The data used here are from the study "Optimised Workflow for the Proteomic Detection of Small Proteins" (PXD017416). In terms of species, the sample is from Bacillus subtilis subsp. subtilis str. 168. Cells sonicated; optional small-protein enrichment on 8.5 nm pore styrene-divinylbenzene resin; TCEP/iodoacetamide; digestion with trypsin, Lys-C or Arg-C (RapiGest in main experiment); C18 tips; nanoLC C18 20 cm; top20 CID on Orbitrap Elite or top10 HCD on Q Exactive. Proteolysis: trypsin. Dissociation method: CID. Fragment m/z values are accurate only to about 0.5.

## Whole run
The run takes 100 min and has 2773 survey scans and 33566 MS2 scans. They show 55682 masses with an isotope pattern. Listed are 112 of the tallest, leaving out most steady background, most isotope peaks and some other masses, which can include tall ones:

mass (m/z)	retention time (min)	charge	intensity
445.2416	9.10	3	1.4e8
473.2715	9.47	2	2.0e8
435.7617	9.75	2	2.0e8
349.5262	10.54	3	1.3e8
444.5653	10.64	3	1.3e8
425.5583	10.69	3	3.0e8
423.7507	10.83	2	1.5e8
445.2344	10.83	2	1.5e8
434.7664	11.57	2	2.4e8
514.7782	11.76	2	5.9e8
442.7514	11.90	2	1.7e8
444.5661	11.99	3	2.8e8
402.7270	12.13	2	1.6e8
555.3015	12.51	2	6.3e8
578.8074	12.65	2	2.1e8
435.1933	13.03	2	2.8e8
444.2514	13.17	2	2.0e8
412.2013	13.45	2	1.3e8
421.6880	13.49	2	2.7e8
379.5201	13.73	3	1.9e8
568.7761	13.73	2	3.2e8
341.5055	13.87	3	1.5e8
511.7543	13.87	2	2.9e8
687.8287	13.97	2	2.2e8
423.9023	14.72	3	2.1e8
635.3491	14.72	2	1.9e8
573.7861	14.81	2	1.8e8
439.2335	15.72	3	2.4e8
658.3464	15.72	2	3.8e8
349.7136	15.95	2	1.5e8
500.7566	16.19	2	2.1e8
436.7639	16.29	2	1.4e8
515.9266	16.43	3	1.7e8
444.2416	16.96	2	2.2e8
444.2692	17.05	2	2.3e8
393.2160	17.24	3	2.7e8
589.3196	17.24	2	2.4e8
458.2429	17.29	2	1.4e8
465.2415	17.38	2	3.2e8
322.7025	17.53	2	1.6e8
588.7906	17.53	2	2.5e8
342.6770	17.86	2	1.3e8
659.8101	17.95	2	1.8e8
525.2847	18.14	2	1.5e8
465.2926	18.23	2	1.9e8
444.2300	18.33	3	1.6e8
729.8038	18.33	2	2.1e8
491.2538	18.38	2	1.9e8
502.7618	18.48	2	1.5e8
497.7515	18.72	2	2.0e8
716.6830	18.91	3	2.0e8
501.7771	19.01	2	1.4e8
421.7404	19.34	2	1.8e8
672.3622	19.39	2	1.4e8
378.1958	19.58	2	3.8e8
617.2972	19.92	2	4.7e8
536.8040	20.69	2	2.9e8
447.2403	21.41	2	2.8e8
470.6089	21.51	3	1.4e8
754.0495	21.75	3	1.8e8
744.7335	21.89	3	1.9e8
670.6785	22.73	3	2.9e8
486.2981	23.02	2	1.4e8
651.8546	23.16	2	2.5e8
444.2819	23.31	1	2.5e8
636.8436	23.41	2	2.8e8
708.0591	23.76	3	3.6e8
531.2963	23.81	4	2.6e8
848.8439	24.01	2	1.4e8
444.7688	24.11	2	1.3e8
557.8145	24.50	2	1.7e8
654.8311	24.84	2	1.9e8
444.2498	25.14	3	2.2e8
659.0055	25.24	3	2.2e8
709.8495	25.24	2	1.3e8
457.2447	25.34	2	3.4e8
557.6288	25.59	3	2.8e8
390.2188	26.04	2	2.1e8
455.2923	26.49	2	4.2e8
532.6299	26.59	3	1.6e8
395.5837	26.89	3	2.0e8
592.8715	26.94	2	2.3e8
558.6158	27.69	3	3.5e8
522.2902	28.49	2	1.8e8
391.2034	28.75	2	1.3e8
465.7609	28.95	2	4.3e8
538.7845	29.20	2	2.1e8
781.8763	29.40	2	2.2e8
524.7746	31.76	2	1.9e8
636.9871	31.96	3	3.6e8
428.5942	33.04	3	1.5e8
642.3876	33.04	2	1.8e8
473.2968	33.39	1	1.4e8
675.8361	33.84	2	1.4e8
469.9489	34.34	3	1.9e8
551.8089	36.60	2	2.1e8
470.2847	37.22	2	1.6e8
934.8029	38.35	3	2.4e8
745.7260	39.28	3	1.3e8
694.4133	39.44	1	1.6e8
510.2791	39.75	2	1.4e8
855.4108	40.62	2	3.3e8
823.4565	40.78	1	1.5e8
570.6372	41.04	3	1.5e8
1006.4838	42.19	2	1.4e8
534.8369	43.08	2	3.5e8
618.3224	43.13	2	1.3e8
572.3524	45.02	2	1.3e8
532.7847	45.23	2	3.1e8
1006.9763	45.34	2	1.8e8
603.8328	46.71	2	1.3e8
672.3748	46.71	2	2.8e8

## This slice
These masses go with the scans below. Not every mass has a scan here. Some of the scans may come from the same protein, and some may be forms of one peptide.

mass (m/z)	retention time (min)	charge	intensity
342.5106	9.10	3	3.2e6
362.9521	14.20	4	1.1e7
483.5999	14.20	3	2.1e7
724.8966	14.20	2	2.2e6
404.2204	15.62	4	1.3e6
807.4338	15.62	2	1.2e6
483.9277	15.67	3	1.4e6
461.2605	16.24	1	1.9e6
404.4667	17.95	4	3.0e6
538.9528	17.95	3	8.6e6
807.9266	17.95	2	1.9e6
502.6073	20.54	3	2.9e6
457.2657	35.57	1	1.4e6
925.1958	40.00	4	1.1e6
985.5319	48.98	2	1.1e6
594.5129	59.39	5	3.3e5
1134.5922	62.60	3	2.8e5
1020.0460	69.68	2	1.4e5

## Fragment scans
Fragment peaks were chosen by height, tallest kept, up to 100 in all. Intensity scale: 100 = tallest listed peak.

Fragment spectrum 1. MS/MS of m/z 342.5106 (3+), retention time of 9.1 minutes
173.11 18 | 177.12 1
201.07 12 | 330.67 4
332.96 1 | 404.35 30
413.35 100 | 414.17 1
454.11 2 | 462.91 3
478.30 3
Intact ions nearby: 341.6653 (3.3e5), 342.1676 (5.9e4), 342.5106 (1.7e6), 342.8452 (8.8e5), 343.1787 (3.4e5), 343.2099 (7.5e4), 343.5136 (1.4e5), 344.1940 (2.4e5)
Peptide: TVFGEHAHK
ID confidence: fairly high
Peak labels: 173.11 -> a2, 201.07 -> b2, 330.67 -> y6-H2O++, 404.35 -> y7-H2O++, 413.35 -> y7++, 462.91 -> y8++

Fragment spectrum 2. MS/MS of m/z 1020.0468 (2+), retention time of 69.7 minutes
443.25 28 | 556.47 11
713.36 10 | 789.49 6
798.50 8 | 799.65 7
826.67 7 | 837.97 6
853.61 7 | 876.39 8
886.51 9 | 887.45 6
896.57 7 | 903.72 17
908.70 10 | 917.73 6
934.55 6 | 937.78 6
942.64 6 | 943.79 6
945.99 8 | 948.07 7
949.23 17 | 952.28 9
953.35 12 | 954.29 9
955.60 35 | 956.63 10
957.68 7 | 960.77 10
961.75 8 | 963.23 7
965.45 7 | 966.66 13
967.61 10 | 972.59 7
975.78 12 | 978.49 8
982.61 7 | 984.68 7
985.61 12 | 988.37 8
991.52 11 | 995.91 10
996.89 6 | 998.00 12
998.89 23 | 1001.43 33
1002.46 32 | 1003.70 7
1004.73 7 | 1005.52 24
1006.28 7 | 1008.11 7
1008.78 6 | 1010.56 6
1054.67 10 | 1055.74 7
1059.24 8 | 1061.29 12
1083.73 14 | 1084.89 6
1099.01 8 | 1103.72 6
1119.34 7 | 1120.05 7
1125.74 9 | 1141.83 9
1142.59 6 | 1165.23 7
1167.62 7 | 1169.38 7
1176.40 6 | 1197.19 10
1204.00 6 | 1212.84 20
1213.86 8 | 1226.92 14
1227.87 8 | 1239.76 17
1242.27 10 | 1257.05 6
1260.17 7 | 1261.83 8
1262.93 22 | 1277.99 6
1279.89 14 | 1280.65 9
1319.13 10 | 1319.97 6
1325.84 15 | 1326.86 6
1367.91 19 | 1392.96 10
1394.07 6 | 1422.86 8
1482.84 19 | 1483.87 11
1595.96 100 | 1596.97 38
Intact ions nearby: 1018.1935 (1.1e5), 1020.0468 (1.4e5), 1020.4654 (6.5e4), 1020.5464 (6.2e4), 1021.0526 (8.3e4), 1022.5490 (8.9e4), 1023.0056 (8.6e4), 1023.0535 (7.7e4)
Peptide: unknown

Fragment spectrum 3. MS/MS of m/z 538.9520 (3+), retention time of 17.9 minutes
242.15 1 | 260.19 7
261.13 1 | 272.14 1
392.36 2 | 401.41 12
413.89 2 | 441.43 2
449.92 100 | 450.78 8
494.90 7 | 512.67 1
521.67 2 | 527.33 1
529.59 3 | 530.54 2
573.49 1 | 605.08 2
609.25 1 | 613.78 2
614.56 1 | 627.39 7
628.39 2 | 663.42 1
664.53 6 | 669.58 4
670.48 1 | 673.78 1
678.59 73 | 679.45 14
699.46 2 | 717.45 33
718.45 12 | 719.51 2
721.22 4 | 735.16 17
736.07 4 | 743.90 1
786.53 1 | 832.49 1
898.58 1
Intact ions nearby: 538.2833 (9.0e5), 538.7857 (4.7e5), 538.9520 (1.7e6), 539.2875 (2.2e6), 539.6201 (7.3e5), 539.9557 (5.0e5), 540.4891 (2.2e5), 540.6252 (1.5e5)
Peptide: LRELDRN(+0.98)GSPSEIK
ID confidence: high
Peak labels: 260.19 -> y2, 449.92 -> b7++, 494.90 -> y9++, 521.67 -> b9++, 605.08 -> b11-H2O++, 613.78 -> b11++, 627.39 -> b5, 628.39 -> b5 iso1, 664.53 -> y12-H2O++, 669.58 -> b12-H2O++, 678.59 -> b12++, 717.45 -> y7, 718.45 -> y7 iso1, 735.16 -> b13++

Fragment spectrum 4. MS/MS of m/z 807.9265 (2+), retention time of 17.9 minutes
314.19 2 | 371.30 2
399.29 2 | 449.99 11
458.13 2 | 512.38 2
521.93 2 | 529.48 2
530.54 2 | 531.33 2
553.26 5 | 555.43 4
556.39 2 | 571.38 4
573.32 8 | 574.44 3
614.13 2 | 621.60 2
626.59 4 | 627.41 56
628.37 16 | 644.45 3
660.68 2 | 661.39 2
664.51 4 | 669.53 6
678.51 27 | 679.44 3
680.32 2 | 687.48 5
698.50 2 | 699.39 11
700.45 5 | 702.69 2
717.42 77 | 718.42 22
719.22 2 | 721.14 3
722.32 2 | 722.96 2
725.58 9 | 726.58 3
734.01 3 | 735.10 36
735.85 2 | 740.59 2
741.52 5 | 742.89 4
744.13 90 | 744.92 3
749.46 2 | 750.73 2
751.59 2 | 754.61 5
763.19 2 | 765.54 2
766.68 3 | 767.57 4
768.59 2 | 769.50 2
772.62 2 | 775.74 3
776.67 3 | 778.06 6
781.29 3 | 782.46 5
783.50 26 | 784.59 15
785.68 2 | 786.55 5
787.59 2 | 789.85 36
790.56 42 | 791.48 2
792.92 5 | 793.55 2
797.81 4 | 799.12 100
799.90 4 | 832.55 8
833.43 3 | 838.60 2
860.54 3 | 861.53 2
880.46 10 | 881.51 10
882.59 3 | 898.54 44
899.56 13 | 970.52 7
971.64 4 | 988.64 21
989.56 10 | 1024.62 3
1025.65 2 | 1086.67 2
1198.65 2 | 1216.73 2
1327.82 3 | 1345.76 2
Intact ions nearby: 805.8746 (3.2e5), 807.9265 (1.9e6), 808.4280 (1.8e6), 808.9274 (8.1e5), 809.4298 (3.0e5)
Same neutral mass as scan 3, in a different charge state and at about the same time. Shared peaks include scan 3's b5, b7++, b12++, b13++ and y7.
Peptide: LRELDRN(+0.98)GSPSEIK
ID confidence: high
Peak labels: 399.29 -> b3, 449.99 -> b7++, 512.38 -> b4, 555.43 -> y5-H2O, 573.32 -> y5, 574.44 -> y5 iso1, 627.41 -> b5, 628.37 -> b5 iso1, 678.51 -> b12++, 699.39 -> y7-H2O, 717.42 -> y7, 718.42 -> y7 iso1, 735.10 -> b13++, 765.54 -> b6-H2O, 783.50 -> b6, 784.59 -> b6 iso1, 799.12 -> parent-H2O++, 832.55 -> y8, 833.43 -> y8 iso1, 880.46 -> b7-H2O, 898.54 -> b7, 899.56 -> b7 iso1, 970.52 -> y9-H2O, 971.64 -> y9-H2O iso1, 988.64 -> y9, 989.56 -> y9 iso1, 1024.62 -> b9-H2O

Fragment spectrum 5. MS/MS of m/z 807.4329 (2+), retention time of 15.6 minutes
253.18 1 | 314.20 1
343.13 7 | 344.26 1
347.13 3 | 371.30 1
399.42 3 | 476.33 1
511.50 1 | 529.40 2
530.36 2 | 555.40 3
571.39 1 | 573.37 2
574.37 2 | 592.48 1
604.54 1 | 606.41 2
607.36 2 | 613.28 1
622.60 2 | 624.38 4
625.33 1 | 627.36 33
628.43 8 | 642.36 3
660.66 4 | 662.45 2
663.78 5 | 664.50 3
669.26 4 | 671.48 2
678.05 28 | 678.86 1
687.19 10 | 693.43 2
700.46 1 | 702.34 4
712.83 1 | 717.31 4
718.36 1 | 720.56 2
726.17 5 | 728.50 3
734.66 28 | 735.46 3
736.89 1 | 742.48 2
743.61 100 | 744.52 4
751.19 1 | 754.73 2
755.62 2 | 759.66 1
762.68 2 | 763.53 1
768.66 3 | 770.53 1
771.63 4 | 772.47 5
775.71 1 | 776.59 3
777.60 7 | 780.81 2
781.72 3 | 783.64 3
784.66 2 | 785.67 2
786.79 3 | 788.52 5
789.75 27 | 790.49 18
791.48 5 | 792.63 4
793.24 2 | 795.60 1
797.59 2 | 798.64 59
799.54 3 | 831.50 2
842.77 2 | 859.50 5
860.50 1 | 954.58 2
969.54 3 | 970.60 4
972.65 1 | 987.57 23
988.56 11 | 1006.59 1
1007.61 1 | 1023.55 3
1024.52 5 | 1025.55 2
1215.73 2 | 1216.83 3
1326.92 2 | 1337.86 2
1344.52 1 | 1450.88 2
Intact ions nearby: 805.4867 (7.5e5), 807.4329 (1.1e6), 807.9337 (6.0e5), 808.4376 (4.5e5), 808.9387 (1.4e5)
Against scan 3, this peptide measures about 0.98 Da lighter. The peaks in common include that scan's b5, b13++ and y7.
Peptide: LRELDRNGSPSEIK
ID confidence: high
Peak labels: 399.42 -> b3, 555.40 -> y5-H2O, 627.36 -> b5, 628.43 -> b5 iso1, 642.36 -> y6-H2O, 678.05 -> b12++, 717.31 -> y7, 718.36 -> y7 iso1, 734.66 -> b13++, 755.62 -> a6, 783.64 -> b6, 798.64 -> parent-H2O++, 969.54 -> y9-H2O, 970.60 -> y9-NH3, 987.57 -> y9, 988.56 -> y9 iso1, 1023.55 -> b9-H2O, 1024.52 -> b9-NH3, 1025.55 -> b9-NH3 iso1, 1450.88 -> b13-NH3

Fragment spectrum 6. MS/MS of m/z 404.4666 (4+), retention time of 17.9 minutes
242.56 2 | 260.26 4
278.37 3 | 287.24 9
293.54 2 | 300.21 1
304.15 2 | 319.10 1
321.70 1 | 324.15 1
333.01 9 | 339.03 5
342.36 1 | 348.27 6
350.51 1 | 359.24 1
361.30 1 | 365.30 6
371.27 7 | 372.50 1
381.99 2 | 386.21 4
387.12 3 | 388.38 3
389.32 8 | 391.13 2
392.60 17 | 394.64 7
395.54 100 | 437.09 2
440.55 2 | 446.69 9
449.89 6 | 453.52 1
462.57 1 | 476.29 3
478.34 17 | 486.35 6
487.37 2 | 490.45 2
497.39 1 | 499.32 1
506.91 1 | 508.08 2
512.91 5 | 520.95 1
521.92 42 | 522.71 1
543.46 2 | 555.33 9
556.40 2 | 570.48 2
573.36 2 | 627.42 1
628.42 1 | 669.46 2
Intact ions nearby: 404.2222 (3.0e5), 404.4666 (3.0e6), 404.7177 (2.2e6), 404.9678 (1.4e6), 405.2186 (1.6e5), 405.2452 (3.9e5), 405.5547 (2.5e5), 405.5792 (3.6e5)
Same neutral mass as scan 3, at another charge and at about the same time. Recurring here: scan 3's b7++, b9++ and y2.
Peptide: LRELDRN(+0.98)GSPSEIK
ID confidence: medium
Competing matches: LRELDR(+0.98)NGSPSEIK [very low]
Same sequence; the site is what is uncertain.
Peak labels (best match): 260.26 -> y2, 287.24 -> y5++, 389.32 -> y3, 392.60 -> b6++, 449.89 -> b7++, 476.29 -> y4, 478.34 -> b8++, 521.92 -> b9++, 555.33 -> y5-H2O, 570.48 -> b10++, 573.36 -> y5

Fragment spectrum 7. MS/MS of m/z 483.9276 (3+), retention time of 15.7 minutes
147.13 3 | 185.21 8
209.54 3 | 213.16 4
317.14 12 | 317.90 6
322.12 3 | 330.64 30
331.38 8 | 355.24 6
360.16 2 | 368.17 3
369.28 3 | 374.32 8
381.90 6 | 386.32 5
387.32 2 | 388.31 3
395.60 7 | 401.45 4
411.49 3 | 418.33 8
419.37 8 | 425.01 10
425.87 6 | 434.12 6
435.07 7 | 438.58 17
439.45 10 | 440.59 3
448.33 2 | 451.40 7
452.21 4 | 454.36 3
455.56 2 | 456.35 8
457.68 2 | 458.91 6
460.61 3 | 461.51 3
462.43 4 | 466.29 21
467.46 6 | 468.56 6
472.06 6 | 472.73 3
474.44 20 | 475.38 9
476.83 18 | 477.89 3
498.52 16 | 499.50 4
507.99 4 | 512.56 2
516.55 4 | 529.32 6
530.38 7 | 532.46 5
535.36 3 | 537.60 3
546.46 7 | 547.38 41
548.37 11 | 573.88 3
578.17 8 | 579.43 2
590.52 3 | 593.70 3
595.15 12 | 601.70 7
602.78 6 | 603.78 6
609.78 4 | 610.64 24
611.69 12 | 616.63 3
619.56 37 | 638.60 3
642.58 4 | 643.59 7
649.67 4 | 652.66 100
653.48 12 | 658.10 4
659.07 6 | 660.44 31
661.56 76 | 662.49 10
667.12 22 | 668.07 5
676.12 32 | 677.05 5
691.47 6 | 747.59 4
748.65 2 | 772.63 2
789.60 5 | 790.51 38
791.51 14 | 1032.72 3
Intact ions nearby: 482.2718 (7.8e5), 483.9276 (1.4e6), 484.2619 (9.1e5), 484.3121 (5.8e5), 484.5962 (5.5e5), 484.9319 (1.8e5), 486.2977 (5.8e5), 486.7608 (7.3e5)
Peptide: VIREYQ(+0.98)IERDK
ID confidence: high
Peak labels: 147.13 -> y1, 185.21 -> a2 or b3++, 213.16 -> b2, 330.64 -> y5++, 331.38 -> b5++, 369.28 -> b3, 418.33 -> y3, 476.83 -> y7++, 498.52 -> b4, 499.50 -> b4 iso1, 529.32 -> y4-H2O, 530.38 -> y4-NH3, 547.38 -> y4, 548.37 -> y4 iso1, 595.15 -> b9++, 610.64 -> y9-H2O++, 619.56 -> y9++, 652.66 -> b10++, 660.44 -> y5, 661.56 -> b5, 662.49 -> b5 iso1, 667.12 -> y10-H2O++, 676.12 -> y10++, 790.51 -> b6, 791.51 -> b6 iso1, 1032.72 -> b8

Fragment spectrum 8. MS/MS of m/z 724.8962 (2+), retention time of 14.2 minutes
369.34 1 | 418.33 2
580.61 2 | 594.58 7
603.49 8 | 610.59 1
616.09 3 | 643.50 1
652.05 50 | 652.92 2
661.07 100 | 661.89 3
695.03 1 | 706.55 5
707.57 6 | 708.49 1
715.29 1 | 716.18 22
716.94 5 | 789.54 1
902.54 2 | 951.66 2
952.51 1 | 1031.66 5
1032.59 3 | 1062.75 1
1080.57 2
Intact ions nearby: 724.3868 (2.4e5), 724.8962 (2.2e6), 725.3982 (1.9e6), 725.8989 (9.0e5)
Peptide: VIREYQIERDK
ID confidence: high
Peak labels: 369.34 -> b3, 418.33 -> y3, 594.58 -> b9++, 652.05 -> b10++, 716.18 -> parent-H2O++, 789.54 -> b6, 902.54 -> b7, 1031.66 -> b8, 1032.59 -> b8 iso1

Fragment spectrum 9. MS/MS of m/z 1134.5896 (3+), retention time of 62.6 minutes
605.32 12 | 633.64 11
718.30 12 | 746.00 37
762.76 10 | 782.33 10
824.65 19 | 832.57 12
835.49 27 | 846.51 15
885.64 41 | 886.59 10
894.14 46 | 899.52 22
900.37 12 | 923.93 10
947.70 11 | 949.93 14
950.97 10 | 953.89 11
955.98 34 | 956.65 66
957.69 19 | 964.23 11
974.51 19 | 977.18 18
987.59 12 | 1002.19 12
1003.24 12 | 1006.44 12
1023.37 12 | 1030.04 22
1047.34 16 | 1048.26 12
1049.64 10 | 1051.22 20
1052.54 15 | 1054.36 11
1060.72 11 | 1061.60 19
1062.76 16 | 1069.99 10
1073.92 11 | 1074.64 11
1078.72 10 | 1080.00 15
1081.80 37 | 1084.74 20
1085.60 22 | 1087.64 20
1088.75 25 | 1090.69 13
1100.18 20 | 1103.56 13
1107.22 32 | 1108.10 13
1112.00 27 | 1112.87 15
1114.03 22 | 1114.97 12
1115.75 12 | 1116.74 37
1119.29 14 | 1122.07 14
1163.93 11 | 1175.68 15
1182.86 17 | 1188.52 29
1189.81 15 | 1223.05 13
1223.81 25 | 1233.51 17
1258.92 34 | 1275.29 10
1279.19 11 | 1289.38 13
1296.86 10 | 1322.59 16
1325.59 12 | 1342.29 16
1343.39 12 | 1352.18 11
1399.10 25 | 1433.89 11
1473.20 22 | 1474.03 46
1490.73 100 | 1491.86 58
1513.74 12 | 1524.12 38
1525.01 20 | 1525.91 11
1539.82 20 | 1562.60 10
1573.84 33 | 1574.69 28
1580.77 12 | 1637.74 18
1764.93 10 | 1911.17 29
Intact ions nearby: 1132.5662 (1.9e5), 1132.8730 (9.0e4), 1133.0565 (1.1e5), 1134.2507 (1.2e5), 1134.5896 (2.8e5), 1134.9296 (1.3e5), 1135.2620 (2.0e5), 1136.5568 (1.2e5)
Peptide: AVAIARGFVAPSGVDLIC(+57.02)IPAFTDIQIDGEER at M+1
ID confidence: fairly high
Peak labels: 605.32 -> y5, 718.30 -> y6, 746.00 -> y13++, 846.51 -> y7, 885.64 -> b9, 886.59 -> b9 iso1, 899.52 -> b18++, 955.98 -> b19++, 956.65 -> b10, 957.69 -> b10 iso1, 1074.64 -> y9, 1114.03 -> b22++, 1175.68 -> y10, 1258.92 -> y23++, 1296.86 -> b14, 1322.59 -> y11, 1342.29 -> b26++, 1399.10 -> b27++, 1490.73 -> y13, 1491.86 -> y13 iso1, 1524.12 -> y28++, 1580.77 -> y29++, 1911.17 -> b19

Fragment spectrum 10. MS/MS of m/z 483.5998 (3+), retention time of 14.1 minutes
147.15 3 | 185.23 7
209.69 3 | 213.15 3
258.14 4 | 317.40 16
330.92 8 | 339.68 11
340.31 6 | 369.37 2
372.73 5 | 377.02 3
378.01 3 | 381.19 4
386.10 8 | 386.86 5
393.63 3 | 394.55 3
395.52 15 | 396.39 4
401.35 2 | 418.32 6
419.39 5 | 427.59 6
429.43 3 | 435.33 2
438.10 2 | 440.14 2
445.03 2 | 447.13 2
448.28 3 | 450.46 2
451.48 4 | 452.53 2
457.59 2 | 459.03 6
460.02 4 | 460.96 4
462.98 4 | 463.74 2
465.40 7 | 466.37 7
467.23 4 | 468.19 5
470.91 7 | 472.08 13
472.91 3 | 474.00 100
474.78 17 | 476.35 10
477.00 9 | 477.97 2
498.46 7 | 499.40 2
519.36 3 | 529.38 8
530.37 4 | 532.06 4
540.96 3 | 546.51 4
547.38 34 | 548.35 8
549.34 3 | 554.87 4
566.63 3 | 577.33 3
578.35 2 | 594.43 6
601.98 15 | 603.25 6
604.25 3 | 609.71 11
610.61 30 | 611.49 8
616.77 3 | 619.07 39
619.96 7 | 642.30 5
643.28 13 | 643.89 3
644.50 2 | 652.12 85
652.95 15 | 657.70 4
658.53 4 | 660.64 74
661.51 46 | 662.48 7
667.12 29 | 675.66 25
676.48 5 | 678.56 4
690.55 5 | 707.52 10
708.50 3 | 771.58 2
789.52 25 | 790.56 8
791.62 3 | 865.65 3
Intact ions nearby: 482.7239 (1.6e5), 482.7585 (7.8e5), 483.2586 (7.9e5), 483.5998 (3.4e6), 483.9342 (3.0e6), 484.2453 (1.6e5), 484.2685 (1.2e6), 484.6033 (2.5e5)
The same neutral mass as scan 8, at another charge and at about the same time. Shared peaks include that scan's b3, b6, b10++ and y3.
Peptide: VIREYQIERDK
ID confidence: high
Peak labels: 147.15 -> y1, 330.92 -> y5++, 369.37 -> b3, 395.52 -> b6++, 418.32 -> y3, 476.35 -> y7++, 498.46 -> b4, 499.40 -> b4 iso1, 529.38 -> y4-H2O, 547.38 -> y4, 548.35 -> y4 iso1, 619.07 -> y9++, 652.12 -> b10++, 660.64 -> y5, 675.66 -> y10++, 789.52 -> b6, 790.56 -> b6 iso1

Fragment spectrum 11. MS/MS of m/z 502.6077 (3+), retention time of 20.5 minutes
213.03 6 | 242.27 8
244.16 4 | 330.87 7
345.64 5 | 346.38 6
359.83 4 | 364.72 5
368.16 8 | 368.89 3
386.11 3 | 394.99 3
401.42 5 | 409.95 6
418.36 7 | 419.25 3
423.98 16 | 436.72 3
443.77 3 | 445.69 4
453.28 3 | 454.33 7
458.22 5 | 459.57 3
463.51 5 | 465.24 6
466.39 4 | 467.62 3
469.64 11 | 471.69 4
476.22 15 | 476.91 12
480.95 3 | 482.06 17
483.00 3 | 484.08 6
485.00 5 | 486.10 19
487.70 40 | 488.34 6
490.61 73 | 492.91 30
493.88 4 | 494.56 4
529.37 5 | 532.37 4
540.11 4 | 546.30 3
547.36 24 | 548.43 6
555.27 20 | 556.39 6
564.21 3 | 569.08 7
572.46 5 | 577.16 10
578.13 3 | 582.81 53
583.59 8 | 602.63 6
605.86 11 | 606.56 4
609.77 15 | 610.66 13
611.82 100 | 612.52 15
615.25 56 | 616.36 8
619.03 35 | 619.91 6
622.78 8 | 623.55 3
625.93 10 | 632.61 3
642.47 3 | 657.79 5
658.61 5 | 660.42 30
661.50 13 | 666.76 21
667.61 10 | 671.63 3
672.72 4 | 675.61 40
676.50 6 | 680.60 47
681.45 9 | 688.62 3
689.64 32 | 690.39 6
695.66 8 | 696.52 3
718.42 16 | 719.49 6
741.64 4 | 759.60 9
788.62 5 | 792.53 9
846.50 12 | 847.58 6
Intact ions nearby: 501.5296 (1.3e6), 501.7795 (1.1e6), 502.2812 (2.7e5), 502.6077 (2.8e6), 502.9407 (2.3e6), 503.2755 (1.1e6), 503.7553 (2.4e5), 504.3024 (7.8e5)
Compared with scan 8, the neutral mass is about 57.02 Da heavier. The peaks in common include that scan's y3. Shifted by that mass, divided by the ion's charge: that scan's b6 to 846.50, b9++ to 622.78, b10++ to 680.60.
Peptide: (+57.02)-VIREYQIERDK
ID confidence: fairly high
Peak labels: 242.27 -> a2, 244.16 -> y2-H2O, 418.36 -> y3, 423.98 -> b6++, 476.22 -> y7++, 547.36 -> y4, 548.43 -> y4 iso1, 555.27 -> b4, 556.39 -> b4 iso1, 619.03 -> y9++, 622.78 -> b9++, 660.42 -> y5, 661.50 -> y5 iso1, 675.61 -> y10++, 680.60 -> b10++, 718.42 -> b5, 719.49 -> b5 iso1, 846.50 -> b6, 847.58 -> b6 iso1

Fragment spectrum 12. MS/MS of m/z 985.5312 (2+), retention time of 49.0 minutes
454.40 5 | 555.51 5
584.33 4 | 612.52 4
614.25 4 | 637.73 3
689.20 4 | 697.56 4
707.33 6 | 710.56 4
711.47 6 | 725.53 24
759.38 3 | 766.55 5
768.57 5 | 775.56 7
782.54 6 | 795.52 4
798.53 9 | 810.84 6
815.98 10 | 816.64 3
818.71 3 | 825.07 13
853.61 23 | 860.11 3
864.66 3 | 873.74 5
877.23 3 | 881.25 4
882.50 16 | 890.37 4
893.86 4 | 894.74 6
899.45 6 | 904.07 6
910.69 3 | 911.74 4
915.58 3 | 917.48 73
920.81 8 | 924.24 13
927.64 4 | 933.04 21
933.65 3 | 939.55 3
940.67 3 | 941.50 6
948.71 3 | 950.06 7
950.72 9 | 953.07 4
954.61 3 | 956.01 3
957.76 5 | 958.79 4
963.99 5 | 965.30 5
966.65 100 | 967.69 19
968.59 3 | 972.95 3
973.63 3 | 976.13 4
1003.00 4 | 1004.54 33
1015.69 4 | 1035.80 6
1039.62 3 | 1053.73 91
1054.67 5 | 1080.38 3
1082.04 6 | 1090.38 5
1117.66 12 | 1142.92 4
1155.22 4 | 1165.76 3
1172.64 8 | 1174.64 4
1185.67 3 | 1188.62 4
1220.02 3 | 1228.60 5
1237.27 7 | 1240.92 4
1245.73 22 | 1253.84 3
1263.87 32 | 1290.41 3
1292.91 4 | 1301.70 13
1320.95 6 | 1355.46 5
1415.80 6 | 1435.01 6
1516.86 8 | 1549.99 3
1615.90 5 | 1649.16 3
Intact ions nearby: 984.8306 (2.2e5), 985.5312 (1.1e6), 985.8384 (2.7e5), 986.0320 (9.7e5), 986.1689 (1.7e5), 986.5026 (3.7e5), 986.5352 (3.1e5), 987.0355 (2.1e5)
Peptide: RVVVTGLGALSPLGNDVDTS
ID confidence: high
Peak labels: 454.40 -> b4, 555.51 -> b5, 612.52 -> b6, 697.56 -> a7, 707.33 -> y7, 725.53 -> b7, 782.54 -> b8, 825.07 -> b17++, 853.61 -> b9, 882.50 -> b18++, 899.45 -> y9-H2O, 917.48 -> y9, 924.24 -> b19-H2O++, 933.04 -> b19++, 948.71 -> b10-H2O, 966.65 -> b10, 967.69 -> b10 iso1, 1004.54 -> y10, 1035.80 -> b11-H2O, 1053.73 -> b11, 1054.67 -> b11 iso1, 1117.66 -> y11, 1188.62 -> y12, 1228.60 -> y13-NH3, 1245.73 -> y13, 1263.87 -> b13, 1292.91 -> a14, 1320.95 -> b14, 1415.80 -> y15, 1435.01 -> b15, 1516.86 -> y16, 1549.99 -> b16, 1615.90 -> y17, 1649.16 -> b17

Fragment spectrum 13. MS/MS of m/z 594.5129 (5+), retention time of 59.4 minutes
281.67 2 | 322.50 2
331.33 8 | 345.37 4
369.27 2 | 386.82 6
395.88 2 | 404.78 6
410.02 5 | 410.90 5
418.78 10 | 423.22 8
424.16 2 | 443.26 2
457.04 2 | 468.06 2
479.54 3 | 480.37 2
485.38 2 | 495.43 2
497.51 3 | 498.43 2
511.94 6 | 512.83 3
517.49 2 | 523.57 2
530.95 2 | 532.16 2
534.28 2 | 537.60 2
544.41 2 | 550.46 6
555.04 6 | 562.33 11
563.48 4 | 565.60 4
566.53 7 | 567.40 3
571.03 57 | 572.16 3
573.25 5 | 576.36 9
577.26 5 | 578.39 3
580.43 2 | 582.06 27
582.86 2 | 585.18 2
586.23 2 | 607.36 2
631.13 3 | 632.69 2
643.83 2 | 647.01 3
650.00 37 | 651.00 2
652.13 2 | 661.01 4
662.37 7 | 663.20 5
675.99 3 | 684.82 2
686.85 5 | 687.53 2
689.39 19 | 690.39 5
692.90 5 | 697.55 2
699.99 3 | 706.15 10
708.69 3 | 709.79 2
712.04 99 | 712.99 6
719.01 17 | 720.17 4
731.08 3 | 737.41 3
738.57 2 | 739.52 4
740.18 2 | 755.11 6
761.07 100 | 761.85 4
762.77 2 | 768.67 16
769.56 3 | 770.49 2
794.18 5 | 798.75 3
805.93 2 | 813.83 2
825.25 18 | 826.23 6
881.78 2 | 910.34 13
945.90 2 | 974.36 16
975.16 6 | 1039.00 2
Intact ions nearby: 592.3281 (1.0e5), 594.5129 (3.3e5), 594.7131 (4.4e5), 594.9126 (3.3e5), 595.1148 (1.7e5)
Peptide: NRDGFVM(+15.99)GEGAGIIVLEELEHALARGAK
ID confidence: fairly high
Peak labels: 418.78 -> b7++, 562.33 -> a5, 650.00 -> y19+++, 689.39 -> b6, 690.39 -> b6 iso1, 712.04 -> y21+++, 719.01 -> y13++, 761.07 -> y22+++, 768.67 -> y14++, 825.25 -> y15++, 910.34 -> y17++, 974.36 -> y19++

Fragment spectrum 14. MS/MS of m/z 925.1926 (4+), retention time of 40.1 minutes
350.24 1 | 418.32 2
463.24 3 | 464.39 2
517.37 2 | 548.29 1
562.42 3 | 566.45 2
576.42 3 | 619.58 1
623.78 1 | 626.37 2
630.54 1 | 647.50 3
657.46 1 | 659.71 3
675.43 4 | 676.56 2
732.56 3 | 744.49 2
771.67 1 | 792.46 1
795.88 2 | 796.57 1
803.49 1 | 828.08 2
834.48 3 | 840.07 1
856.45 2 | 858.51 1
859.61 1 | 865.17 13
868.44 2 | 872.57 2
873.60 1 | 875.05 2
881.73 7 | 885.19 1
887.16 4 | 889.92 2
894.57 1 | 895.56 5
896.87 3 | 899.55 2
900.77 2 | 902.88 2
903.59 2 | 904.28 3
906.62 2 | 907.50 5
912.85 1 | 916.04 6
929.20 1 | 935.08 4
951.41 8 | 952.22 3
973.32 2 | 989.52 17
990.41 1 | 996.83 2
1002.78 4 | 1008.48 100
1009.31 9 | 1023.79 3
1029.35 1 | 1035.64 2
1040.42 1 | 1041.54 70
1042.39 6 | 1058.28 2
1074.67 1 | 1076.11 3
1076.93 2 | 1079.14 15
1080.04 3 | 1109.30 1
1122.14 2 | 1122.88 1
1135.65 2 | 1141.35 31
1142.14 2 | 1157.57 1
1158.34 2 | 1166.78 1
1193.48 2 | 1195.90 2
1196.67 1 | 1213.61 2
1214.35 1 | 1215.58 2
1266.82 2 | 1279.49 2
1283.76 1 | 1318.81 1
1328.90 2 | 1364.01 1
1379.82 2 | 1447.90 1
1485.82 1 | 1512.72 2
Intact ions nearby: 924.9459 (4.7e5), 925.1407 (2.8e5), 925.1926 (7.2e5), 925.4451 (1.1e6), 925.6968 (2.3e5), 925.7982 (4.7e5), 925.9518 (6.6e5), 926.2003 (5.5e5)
Peptide: IYGEIVGYGSTGDAYHITAPAQDGEGGARAMQ(+0.98)EAIK
ID confidence: very low
Competing matches: IYGEIVGYGSTGDAYHITAPAQ(+0.98)DGEGGARAMQEAIK [very low]; IYGEIVGYGSTGDAYHITAPAQDGEGGARAMQEAIK at M+1 [very low]
Peak labels (best match): 463.24 -> b4, 576.42 -> b5, 675.43 -> b6, 676.56 -> b6 iso1, 732.56 -> b7, 895.56 -> b8, 951.41 -> y19++, 989.52 -> y29+++, 1008.48 -> y20++ or y30+++, 1041.54 -> y31+++, 1079.14 -> y32+++, 1141.35 -> y34+++

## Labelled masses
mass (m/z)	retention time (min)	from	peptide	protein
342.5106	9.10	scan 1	TVFGEHAHK	fabF
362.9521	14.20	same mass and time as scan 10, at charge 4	VIREYQIERDK	rok
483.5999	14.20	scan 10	VIREYQIERDK	rok
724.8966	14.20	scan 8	VIREYQIERDK	rok
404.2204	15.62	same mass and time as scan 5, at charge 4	LRELDRNGSPSEIK	rok
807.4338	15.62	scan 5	LRELDRNGSPSEIK	rok
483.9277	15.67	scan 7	VIREYQ(+0.98)IERDK	rok
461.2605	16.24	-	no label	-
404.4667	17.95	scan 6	LRELDRN(+0.98)GSPSEIK (site uncertain)	rok
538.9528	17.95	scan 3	LRELDRN(+0.98)GSPSEIK	rok
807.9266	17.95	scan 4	LRELDRN(+0.98)GSPSEIK	rok
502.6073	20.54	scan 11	(+57.02)-VIREYQIERDK	rok
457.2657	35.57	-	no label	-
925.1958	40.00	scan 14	IYGEIVGYGSTGDAYHITAPAQDGEGGARAMQ(+0.98)EAIK (only a guess)	fabF, if the peptide is right
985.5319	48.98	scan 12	RVVVTGLGALSPLGNDVDTS	fabF
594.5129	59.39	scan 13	NRDGFVM(+15.99)GEGAGIIVLEELEHALARGAK	fabF
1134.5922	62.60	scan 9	AVAIARGFVAPSGVDLIC(+57.02)IPAFTDIQIDGEER at M+1	spoVS
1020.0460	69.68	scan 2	no label	-

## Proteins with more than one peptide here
- Scans 1, 12 and 13: 3 peptides of 3-oxoacyl-[acyl-carrier-protein] synthase 2 (fabF, O34340). These scans cover residues 5-24, 225-252 and 320-328 of its 413 residues. Scan 14 may belong here too.
- Scans 3, 4, 5, 6, 7, 8, 10 and 11: 2 peptides of Repressor Rok (rok, O34857). These scans cover residues 22-32 and 37-50 of its 191 residues.